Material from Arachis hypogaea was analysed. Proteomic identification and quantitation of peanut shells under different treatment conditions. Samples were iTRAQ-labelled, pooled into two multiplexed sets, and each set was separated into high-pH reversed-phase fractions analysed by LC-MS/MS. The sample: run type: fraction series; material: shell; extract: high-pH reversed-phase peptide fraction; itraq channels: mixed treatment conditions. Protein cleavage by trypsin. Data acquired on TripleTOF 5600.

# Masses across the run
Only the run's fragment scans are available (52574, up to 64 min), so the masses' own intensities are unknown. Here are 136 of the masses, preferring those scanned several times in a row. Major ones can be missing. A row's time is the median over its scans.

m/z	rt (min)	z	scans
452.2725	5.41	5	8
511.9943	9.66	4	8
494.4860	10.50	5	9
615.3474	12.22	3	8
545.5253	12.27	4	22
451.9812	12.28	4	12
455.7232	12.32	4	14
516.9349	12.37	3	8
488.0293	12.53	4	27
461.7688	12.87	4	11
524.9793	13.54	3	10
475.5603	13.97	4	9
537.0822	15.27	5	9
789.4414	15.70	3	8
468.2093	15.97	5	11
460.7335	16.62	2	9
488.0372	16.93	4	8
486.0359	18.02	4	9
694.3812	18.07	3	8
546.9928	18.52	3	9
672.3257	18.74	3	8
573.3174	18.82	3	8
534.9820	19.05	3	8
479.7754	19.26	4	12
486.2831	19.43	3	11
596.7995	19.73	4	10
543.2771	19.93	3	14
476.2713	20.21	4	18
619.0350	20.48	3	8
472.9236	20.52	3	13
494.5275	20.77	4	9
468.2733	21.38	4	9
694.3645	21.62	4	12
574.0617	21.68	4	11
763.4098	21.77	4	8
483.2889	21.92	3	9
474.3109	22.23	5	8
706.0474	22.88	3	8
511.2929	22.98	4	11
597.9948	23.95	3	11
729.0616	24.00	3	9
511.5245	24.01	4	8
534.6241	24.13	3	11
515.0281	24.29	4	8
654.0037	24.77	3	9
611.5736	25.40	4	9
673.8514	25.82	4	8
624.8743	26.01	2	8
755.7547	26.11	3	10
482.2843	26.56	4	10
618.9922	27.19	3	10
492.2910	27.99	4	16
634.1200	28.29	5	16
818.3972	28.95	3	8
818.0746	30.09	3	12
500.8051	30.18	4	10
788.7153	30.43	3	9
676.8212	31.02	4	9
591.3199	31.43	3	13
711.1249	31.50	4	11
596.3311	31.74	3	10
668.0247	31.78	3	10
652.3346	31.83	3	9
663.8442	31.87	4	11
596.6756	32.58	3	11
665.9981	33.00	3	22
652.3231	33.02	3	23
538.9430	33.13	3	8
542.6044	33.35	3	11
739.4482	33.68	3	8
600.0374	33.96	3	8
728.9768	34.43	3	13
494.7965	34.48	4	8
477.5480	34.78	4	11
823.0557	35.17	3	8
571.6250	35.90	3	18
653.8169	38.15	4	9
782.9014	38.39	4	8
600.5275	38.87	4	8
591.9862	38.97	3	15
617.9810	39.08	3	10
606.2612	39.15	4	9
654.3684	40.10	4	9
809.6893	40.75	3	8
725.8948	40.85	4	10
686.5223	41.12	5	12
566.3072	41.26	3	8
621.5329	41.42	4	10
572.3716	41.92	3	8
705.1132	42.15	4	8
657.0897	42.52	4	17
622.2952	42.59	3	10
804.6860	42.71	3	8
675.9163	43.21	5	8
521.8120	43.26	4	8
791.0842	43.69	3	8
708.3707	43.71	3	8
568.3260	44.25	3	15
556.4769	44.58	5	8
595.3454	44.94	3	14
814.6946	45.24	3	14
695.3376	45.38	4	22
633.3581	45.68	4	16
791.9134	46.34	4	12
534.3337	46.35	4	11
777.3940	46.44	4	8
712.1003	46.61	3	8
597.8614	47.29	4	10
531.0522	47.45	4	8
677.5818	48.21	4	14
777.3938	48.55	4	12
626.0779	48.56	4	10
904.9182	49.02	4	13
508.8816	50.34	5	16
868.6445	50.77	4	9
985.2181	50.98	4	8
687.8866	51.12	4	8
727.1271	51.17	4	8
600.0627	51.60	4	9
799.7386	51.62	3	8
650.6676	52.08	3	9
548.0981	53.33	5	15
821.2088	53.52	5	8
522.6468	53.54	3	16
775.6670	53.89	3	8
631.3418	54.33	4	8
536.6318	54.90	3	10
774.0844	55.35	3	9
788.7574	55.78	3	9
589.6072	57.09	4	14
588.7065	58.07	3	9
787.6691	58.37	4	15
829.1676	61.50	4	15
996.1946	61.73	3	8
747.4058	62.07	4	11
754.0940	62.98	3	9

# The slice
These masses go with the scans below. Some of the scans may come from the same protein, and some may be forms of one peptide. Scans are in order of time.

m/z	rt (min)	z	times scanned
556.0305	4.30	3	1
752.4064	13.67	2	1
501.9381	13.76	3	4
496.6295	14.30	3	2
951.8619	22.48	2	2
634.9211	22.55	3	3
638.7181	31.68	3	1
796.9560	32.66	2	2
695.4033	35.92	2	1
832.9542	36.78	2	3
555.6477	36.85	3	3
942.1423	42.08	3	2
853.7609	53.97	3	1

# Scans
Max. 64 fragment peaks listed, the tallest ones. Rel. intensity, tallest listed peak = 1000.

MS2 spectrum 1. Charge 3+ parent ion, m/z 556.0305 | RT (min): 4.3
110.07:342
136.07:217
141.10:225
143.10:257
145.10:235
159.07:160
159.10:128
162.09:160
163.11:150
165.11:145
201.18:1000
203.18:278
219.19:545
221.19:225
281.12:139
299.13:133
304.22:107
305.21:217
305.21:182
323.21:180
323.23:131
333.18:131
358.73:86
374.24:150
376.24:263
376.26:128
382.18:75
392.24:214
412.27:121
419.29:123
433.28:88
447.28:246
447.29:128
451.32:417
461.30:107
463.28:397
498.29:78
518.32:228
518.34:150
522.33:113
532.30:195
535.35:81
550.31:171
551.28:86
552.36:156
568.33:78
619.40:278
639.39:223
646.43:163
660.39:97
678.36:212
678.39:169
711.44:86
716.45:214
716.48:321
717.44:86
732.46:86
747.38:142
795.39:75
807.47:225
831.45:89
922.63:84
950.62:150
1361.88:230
Match: (itraq8)-AAAK(itraq8)PPAK(itraq8) (90%)
From: H15 domain-containing protein (Ahy_B03g068296, A0A445A9E9)
Interpreted peaks:
ion	m/z
y(1)	451.32
y(3)	619.40
b(3)	518.32
cleaved tag	305.21
y(4)	716.45
b(4)	950.62
b(2)	447.29
a(2)	419.29
y(4)(2+)	358.73

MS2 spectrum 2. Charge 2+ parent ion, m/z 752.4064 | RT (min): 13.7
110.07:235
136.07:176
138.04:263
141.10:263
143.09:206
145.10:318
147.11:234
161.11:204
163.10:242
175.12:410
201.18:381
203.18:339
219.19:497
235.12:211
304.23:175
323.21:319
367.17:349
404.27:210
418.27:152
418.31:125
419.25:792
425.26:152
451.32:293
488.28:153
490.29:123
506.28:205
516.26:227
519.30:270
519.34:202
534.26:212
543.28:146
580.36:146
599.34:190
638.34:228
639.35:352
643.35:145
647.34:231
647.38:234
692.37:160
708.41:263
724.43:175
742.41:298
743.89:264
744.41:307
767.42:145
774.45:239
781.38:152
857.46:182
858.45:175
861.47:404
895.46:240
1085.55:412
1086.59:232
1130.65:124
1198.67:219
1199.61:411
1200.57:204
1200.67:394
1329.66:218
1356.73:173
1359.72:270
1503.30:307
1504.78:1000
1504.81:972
Match: (itraq8)-NSHVDIDLMR (95%)
From: AT-hook motif nuclear-localized protein (Ahy_B04g071995, A0A444ZM48)
Interpreted peaks:
ion	m/z
b(1)	419.25
b(7)	1085.55
y(1)	175.12
b(4)	742.41
parent-NH3(2+)	743.89
H immonium	110.07
y(4)-H2O	516.26
b(9)	1329.66
b(2)	506.28
b(2)-H2O	488.28
b(7)(2+)	543.28
b(3)	643.35

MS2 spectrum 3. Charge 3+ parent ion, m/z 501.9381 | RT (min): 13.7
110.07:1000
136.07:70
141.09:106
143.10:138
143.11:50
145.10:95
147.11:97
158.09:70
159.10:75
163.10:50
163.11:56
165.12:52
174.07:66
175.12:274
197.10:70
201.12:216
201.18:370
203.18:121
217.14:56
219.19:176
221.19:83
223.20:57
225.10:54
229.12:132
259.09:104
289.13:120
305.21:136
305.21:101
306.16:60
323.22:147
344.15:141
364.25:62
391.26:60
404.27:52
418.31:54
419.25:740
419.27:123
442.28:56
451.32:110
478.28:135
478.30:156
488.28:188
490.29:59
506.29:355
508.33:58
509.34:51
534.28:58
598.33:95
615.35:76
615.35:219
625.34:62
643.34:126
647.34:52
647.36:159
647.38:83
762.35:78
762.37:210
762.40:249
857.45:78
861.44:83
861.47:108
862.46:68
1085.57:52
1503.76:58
Same neutral mass as scan 2, at another charge and at about the same time. Shared peaks include scan 2's b(1), b(2), b(3), b(7) and y(1).
Match: (itraq8)-NSHVDIDLMR (99%)
From: AT-hook motif nuclear-localized protein (Ahy_B04g071995, A0A444ZM48)
Interpreted peaks:
ion	m/z
H immonium	110.07
b(1)	419.25
b(2)	506.29
y(1)	175.12
a(3)	615.35
int. DI-CO	201.12
y(6)	762.37
b(2)-H2O	488.28
y(5)	647.36
int. DID	344.15
int. DI	229.12
b(3)	643.34
y(2)-NH3	289.13
cleaved tag	305.21
y(7)	861.44
b(5)	857.45
y(1)-NH3	158.09
int. SH-CO	197.10
b(3)-H2O	625.34
a(1)	391.26
y(2)	306.16
b(7)-H2O(2+)	534.28
int. SH	225.10
b(7)	1085.57

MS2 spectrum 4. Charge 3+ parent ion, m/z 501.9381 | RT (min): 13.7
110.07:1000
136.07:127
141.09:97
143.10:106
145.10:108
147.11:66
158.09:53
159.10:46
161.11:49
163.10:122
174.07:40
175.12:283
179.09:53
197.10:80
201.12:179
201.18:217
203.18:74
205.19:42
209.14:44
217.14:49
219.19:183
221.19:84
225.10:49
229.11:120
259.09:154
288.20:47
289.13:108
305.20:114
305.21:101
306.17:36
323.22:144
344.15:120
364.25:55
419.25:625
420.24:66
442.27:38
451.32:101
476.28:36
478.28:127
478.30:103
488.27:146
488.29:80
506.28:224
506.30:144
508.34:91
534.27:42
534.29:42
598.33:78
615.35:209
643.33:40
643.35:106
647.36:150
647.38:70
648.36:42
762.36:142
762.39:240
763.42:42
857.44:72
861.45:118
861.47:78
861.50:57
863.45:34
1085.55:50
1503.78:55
The same precursor as scan 3 and at about the same time. The peaks in common include that scan's b(2), b(3), b(5), b(7), y(1), y(2), y(5) and y(7).
Match: (itraq8)-NSHVDIDLMR (99%)
From: AT-hook motif nuclear-localized protein (Ahy_B04g071995, A0A444ZM48)
Interpreted peaks:
ion	m/z
H immonium	110.07
b(1)	419.25
y(1)	175.12
y(6)	762.39
b(2)	506.28
a(3)	615.35
y(5)	647.36
b(2)-H2O	488.27
int. DID	344.15
y(7)	861.45
y(2)-NH3	289.13
b(3)	643.35
a(2)	478.30
int. SH-CO	197.10
b(5)	857.44
b(7)	1085.55
int. SH	225.10
y(4)	534.27
y(2)	306.17

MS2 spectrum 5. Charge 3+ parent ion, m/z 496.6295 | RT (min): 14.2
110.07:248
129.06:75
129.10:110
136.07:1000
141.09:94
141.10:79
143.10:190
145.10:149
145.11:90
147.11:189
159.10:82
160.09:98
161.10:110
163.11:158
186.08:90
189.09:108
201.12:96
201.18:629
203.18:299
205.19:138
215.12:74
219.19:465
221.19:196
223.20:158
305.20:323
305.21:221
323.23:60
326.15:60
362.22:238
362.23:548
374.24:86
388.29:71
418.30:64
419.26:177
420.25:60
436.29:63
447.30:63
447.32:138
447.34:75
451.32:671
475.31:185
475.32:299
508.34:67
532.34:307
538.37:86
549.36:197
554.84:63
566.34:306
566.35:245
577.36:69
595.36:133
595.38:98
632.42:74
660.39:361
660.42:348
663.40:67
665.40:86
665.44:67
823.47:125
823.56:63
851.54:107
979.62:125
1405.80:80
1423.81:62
Match: (itraq8)-GIGQYVDK(itraq8) (99%)
From: Nodulin-related protein 1 (Ahy_B03g062506, A0A444ZUV7)
Interpreted peaks:
ion	m/z
Y immonium	136.07
y(1)	451.32
b(1)	362.23
b(4)	660.39
b(3)	532.34
y(2)	566.34
b(2)	475.32
cleaved tag	305.21
a(2)	447.32
b(5)	823.47
y(3)	665.40

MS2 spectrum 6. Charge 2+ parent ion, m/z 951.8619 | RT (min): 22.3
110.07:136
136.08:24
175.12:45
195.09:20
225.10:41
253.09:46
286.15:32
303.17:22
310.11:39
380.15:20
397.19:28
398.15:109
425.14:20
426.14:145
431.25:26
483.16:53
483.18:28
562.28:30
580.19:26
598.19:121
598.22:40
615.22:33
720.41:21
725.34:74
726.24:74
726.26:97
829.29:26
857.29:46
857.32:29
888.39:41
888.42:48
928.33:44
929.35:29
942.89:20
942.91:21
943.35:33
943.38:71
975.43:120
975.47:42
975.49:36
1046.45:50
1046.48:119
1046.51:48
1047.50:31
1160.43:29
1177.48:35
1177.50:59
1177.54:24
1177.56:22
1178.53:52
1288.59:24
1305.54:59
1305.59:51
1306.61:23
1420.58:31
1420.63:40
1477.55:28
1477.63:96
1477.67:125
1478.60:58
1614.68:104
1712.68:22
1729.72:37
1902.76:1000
Match: (ac)-MDHGDQMASYYMQQR (99%)
From: AT-hook motif nuclear-localized protein (Ahy_B04g071995, A0A444ZM48)
Interpreted peaks:
ion	m/z
parent	1902.76
b(3)	426.14
H immonium	110.07
b(5)	598.19
y(7)	975.43
y(8)	1046.48
a(3)	398.15
y(13)	1614.68
b(6)	726.26
y(12)	1477.63
y(5)	725.34
parent-NH3(2+)	943.38
y(9)	1177.50
b(4)	483.16
y(10)	1305.59
int. DH	253.09
b(7)	857.29
y(1)	175.12
b(8)	928.33
y(6)	888.39
int. DHG	310.11
y(14)	1729.72
y(2)-NH3	286.15
y(11)	1420.58
y(4)	562.28
b(10)-H2O	1160.43
b(5)-H2O	580.19
Y immonium	136.08
y(14)-NH3	1712.68
int. HG	195.09
int. DHGD	425.14
parent-H2O(2+)	942.89

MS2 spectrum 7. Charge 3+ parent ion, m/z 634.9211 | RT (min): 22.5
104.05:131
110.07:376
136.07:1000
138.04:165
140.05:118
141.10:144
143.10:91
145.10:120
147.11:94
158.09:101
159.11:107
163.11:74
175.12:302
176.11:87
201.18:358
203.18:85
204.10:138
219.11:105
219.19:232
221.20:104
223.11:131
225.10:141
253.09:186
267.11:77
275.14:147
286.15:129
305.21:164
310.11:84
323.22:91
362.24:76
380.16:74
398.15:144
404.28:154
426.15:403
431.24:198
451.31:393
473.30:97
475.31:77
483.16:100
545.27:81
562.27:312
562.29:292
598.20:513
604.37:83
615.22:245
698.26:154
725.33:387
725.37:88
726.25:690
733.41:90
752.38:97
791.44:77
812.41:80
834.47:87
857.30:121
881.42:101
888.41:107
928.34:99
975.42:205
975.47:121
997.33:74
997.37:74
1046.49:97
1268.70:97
Same neutral mass as scan 6, in a different charge state and at about the same time. Recurring here: scan 6's b(6), b(7), b(8), y(1), y(4), y(5), y(6) and y(7).
Match: (ac)-MDHGDQMASYYMQQR (99%)
From: AT-hook motif nuclear-localized protein (Ahy_B04g071995, A0A444ZM48)
Interpreted peaks:
ion	m/z
Y immonium	136.07
b(6)	726.25
b(5)	598.20
b(3)	426.15
y(5)	725.33
H immonium	110.07
y(4)	562.27
y(1)	175.12
y(7)	975.42
y(3)	431.24
int. DH	253.09
a(6)	698.26
a(3)	398.15
M immonium	104.05
y(2)-NH3	286.15
b(7)	857.30
y(6)	888.41
y(1)-NH3	158.09
b(4)	483.16
b(8)	928.34
b(9)-H2O	997.33

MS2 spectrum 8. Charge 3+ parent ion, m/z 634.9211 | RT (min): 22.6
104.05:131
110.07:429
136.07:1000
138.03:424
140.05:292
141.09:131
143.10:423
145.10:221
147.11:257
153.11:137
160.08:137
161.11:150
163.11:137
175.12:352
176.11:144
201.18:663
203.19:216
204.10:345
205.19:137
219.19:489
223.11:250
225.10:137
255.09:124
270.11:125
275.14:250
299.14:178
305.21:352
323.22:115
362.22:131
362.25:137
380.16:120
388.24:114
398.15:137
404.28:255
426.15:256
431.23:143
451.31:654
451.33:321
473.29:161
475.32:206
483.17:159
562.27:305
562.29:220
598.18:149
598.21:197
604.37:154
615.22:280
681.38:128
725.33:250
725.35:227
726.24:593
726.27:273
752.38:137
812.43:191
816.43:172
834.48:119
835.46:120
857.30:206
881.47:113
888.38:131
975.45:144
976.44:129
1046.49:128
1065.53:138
The same precursor as scan 7 and at about the same time. Shared peaks include scan 7's b(3), b(6), b(7), y(1), y(3), y(4) and y(5).
Match: (ac)-MDHGDQMASYYMQQR (99%)
From: AT-hook motif nuclear-localized protein (Ahy_B04g071995, A0A444ZM48)
Interpreted peaks:
ion	m/z
Y immonium	136.07
b(6)	726.24
H immonium	110.07
y(1)	175.12
y(4)	562.27
b(3)	426.15
y(5)	725.33
b(7)	857.30
b(4)	483.17
y(7)	975.45
y(3)	431.23
a(3)	398.15
M immonium	104.05
y(8)	1046.49

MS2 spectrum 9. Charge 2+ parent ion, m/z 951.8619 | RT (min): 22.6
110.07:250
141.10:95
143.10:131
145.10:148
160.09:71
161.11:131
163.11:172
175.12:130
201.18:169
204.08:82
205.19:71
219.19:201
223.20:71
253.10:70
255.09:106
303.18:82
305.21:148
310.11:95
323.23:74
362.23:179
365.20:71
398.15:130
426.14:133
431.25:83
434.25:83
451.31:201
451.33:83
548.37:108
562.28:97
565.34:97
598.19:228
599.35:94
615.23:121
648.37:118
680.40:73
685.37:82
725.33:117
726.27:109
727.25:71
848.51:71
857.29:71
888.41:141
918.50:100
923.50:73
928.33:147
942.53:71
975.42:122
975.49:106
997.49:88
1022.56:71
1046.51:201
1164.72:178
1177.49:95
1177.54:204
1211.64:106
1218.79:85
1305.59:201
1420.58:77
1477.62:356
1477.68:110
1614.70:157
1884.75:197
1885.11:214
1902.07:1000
The same precursor as scan 6 and at about the same time. Shared peaks include scan 6's y(5), y(6), y(7), y(9), y(10), y(11), y(12) and y(13).
Match: (ac)-MDHGDQMASYYMQQR (99%)
From: AT-hook motif nuclear-localized protein (Ahy_B04g071995, A0A444ZM48)
Interpreted peaks:
ion	m/z
y(12)	1477.62
H immonium	110.07
b(5)	598.19
y(10)	1305.59
y(13)	1614.70
b(8)	928.33
y(6)	888.41
b(3)	426.14
y(1)	175.12
a(3)	398.15
y(7)	975.42
y(5)	725.33
y(4)	562.28
int. DHG	310.11
y(9)	1177.49
y(2)	303.18
y(11)	1420.58
b(7)	857.29

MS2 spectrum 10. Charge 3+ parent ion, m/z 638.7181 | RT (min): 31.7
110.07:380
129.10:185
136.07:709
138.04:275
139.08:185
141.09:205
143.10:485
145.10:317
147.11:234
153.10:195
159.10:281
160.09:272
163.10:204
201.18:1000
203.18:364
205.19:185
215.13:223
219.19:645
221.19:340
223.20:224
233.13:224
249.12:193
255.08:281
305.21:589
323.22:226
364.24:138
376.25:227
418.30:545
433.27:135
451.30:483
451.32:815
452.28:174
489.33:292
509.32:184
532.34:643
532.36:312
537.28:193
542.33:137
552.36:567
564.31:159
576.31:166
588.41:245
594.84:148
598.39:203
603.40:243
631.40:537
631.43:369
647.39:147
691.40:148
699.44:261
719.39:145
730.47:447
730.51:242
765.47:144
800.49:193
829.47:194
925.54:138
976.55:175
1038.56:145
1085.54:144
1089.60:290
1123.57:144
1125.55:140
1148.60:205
Match: (itraq8)-INVVPSSLTFTK(itraq8) (99%)
From: Subtilisin-like protease (Ahy_B04g073500, A0A444ZQJ8)
Interpreted peaks:
ion	m/z
y(1)	451.32
b(2)	532.34
y(2)	552.36
b(1)	418.30
b(3)	631.40
b(4)	730.47
y(3)	699.44
a(3)	603.40
y(4)	800.49

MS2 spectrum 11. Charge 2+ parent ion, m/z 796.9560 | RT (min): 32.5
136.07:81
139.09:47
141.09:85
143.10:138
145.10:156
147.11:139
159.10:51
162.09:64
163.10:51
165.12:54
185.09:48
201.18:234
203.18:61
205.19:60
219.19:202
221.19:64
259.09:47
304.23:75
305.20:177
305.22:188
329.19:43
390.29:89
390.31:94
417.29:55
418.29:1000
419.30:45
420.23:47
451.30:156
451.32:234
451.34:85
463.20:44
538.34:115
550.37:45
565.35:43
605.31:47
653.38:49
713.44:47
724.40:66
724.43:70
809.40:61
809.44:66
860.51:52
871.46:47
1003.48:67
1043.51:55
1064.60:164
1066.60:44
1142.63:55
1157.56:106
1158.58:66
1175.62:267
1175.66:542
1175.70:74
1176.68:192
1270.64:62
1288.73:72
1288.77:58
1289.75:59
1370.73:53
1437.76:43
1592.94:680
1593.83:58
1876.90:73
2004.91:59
Match: (itraq8)-IPSMFYVK(itraq8) (35%)
From: Fe2OG dioxygenase domain-containing protein (Ahy_A05g022030, A0A445CZE5), if the peptide is right
Interpreted peaks:
ion	m/z
b(1)	418.29
parent	1592.94
y(7)	1175.66
y(1)	451.32
a(1)	390.31
b(7)	1142.63
y(4)	860.51
y(3)	713.44
int. PSMF	463.20

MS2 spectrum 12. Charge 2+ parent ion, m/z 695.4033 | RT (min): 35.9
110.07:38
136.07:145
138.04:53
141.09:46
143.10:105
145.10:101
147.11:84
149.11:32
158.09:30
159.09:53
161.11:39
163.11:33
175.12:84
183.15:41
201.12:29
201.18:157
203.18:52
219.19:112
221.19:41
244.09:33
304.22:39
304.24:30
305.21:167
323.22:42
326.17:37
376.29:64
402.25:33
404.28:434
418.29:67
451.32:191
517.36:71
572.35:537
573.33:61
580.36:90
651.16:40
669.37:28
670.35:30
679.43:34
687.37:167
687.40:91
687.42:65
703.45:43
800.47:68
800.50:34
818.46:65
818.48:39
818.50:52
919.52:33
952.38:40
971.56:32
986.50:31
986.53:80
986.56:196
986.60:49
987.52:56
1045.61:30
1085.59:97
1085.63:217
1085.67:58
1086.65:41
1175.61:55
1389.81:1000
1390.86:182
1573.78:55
Match: (itraq8)-VWLN(deam)GLGLGR (99%)
From: SAM domain-containing protein (Ahy_B08g089036, A0A444XWJ0)
Interpreted peaks:
ion	m/z
parent	1389.81
y(6)	572.35
b(1)	404.28
y(7)	687.37
cleaved tag	305.21
y(1)	175.12
y(9)	986.53
y(8)	800.47
b(4)	818.46
a(1)	376.29
W immonium	159.09
b(3)	703.45
y(4)	402.25
b(6)-NH3	971.56
y(1)-NH3	158.09
y(7)-NH3	670.35
b(7)	1045.61

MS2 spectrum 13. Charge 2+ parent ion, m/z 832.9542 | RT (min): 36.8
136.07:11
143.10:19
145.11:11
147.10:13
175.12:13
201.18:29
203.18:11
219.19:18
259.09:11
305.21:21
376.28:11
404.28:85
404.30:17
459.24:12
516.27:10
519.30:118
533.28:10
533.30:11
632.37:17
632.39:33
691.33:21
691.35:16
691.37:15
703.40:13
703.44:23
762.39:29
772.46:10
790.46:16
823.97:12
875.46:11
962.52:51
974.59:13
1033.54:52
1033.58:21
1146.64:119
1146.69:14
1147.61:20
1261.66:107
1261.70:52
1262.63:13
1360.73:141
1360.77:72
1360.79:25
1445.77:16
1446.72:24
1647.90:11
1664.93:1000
Match: (itraq8)-VDLASLAGTGPFGR (99%)
From: Dihydrolipoamide acetyltransferase component of pyruvate dehydrogenase complex (DS421_19g671500, A0A6B9VDK1)
Interpreted peaks:
ion	m/z
parent	1664.93
y(12)	1146.64
b(2)	519.30
y(13)	1261.66
b(1)	404.28
y(11)	1033.54
y(10)	962.52
b(3)	632.39
y(8)	762.39
b(4)	703.44
cleaved tag	305.21
b(5)	790.46
y(7)	691.35
y(1)	175.12
b(7)	974.59
y(4)-NH3	459.24
parent-H2O(2+)	823.97
y(9)	875.46
b(5)-H2O	772.46
y(5)-NH3	516.27
y(5)	533.28

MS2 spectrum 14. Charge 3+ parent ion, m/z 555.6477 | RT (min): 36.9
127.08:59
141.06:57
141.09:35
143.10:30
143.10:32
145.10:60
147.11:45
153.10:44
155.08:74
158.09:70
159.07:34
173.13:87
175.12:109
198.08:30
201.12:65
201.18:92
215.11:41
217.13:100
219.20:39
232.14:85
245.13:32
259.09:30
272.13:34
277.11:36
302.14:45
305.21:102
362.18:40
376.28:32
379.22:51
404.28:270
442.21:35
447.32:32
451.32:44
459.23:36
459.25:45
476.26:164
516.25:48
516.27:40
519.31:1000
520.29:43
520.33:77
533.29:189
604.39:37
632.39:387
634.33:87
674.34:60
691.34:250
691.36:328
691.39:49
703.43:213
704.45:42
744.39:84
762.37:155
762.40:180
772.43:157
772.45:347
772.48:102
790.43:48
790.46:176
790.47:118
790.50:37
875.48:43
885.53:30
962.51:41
Same neutral mass as scan 13, at another charge and at about the same time. The peaks in common include scan 13's b(4), b(5), y(1), y(5), y(7), y(8), y(9) and y(10).
Match: (itraq8)-VDLASLAGTGPFGR (99%)
From: Dihydrolipoamide acetyltransferase component of pyruvate dehydrogenase complex (DS421_19g671500, A0A6B9VDK1)
Interpreted peaks:
ion	m/z
b(2)	519.31
b(3)	632.39
b(5)-H2O	772.45
b(1)	404.28
y(7)	691.34
b(4)	703.43
y(5)	533.29
y(8)	762.40
b(5)	790.46
y(4)	476.26
y(1)	175.12
y(6)	634.33
y(2)	232.14
int. SL	201.12
y(7)-NH3	674.34
y(5)-NH3	516.25
y(9)	875.48
y(10)	962.51
y(2)-NH3	215.11
y(3)-NH3	362.18
a(3)	604.39
a(1)	376.28
int. PF	245.13
b(6)-H2O	885.53

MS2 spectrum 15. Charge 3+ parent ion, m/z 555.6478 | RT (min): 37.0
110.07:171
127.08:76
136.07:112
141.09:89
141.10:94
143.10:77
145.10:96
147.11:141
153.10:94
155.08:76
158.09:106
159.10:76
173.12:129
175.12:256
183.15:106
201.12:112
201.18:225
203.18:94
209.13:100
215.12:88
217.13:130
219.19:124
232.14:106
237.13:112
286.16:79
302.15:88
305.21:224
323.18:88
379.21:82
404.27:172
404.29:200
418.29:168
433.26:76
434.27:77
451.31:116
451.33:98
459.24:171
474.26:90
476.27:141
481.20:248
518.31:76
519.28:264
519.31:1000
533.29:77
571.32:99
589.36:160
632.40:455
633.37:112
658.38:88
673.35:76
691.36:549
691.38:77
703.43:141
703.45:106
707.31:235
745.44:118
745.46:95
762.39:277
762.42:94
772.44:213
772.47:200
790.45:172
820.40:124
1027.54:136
The same precursor as scan 14 and at about the same time. Recurring here: that scan's b(2), b(3), b(4), b(5), y(1), y(2), y(7) and y(8).
Match: (itraq8)-VDLASLAGTGPFGR (99%)
From: Dihydrolipoamide acetyltransferase component of pyruvate dehydrogenase complex (DS421_19g671500, A0A6B9VDK1)
Interpreted peaks:
ion	m/z
b(2)	519.31
y(7)	691.36
b(3)	632.40
y(8)	762.39
y(1)	175.12
b(5)-H2O	772.44
b(1)	404.29
b(5)	790.45
y(4)-NH3	459.24
b(4)	703.43
y(2)	232.14
y(2)-NH3	215.12
y(3)	379.21
y(7)-H2O	673.35

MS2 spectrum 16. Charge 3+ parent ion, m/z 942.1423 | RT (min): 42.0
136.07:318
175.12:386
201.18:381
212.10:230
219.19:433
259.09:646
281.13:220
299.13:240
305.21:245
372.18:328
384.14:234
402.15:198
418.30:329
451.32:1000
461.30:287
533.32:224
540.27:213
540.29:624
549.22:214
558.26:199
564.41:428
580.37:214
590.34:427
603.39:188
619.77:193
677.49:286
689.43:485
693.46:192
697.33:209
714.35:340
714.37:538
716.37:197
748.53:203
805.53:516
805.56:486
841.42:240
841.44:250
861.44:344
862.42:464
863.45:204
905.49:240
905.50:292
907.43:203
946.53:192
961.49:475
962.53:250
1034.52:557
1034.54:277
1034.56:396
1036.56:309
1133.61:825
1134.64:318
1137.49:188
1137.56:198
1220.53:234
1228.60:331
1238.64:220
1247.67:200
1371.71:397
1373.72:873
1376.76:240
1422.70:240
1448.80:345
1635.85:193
Match: (itraq8)-DEWHENLTFEEGVQLLEK(itraq8) (90%)
From: Proteasome subunit beta (Ahy_A06g027479, A0A445CNU0)
Interpreted peaks:
ion	m/z
y(1)	451.32
b(7)	1228.60
y(15)-H2O(2+)	1036.56
y(2)	580.37
b(6)(2+)	558.26
y(3)	693.46

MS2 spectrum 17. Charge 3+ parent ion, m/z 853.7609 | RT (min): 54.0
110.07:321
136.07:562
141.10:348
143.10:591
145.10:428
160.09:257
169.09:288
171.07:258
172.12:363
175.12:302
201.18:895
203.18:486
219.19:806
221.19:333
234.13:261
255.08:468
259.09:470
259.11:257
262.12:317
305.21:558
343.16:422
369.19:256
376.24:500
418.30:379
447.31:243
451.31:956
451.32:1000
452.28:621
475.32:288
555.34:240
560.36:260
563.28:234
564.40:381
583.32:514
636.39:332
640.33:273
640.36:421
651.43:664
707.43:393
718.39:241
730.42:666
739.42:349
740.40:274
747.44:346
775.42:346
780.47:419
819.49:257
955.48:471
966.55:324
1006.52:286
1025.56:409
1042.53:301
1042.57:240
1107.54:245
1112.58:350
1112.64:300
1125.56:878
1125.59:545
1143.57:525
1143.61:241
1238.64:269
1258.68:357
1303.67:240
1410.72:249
Match: (itraq8)-FMGVDTSTIMFNMESIK(itraq8) (99%)
From: Mesoderm development candidate 2 (Ahy_B04g071848, A0A444ZLT5)
Interpreted peaks:
ion	m/z
y(1)	451.32
b(8)-H2O	1125.56
y(3)	651.43
b(1)	452.28
b(8)	1143.57
b(2)	583.32
b(6)	955.48
y(4)	780.47
y(6)	1025.56
y(2)	564.40
b(4)	739.42
b(7)	1042.53
b(9)-H2O	1238.64
a(2)	555.34
y(8)	1303.67

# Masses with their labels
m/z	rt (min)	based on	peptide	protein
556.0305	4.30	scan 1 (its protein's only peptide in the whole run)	(itraq8)-AAAK(itraq8)PPAK(itraq8)	H15 domain-containing protein (A0A445A9E9) (rests on one peptide)
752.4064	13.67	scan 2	(itraq8)-NSHVDIDLMR	AT-hook motif nuclear-localized protein (A0A444ZM48)
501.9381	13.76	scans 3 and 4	(itraq8)-NSHVDIDLMR	AT-hook motif nuclear-localized protein (A0A444ZM48)
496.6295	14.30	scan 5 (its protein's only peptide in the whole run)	(itraq8)-GIGQYVDK(itraq8)	Nodulin-related protein 1 (A0A444ZUV7) (rests on one peptide)
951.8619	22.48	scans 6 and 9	(ac)-MDHGDQMASYYMQQR	AT-hook motif nuclear-localized protein (A0A444ZM48)
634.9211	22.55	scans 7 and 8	(ac)-MDHGDQMASYYMQQR	AT-hook motif nuclear-localized protein (A0A444ZM48)
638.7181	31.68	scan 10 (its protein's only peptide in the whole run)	(itraq8)-INVVPSSLTFTK(itraq8)	Subtilisin-like protease (A0A444ZQJ8) (rests on one peptide)
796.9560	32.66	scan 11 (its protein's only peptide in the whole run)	(itraq8)-IPSMFYVK(itraq8) (only a guess)	Fe2OG dioxygenase domain-containing protein (A0A445CZE5), if the peptide is right (rests on one peptide)
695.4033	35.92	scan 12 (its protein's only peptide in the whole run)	(itraq8)-VWLN(deam)GLGLGR	SAM domain-containing protein (A0A444XWJ0) (rests on one peptide)
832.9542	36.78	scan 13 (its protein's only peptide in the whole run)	(itraq8)-VDLASLAGTGPFGR	Dihydrolipoamide acetyltransferase component of pyruvate dehydrogenase complex (A0A6B9VDK1) (rests on one peptide)
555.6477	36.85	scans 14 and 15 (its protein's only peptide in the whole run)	(itraq8)-VDLASLAGTGPFGR	Dihydrolipoamide acetyltransferase component of pyruvate dehydrogenase complex (A0A6B9VDK1) (rests on one peptide)
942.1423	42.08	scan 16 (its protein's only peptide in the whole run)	(itraq8)-DEWHENLTFEEGVQLLEK(itraq8)	Proteasome subunit beta (A0A445CNU0) (rests on one peptide)
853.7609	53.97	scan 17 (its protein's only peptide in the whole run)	(itraq8)-FMGVDTSTIMFNMESIK(itraq8)	Mesoderm development candidate 2 (A0A444ZLT5) (rests on one peptide)

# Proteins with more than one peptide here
- Scans 2, 3, 4, 6, 7, 8 and 9: 2 peptides of AT-hook motif nuclear-localized protein (Ahy_B04g071995, A0A444ZM48). These scans cover residues 1-15 and 323-332 of its 333 residues.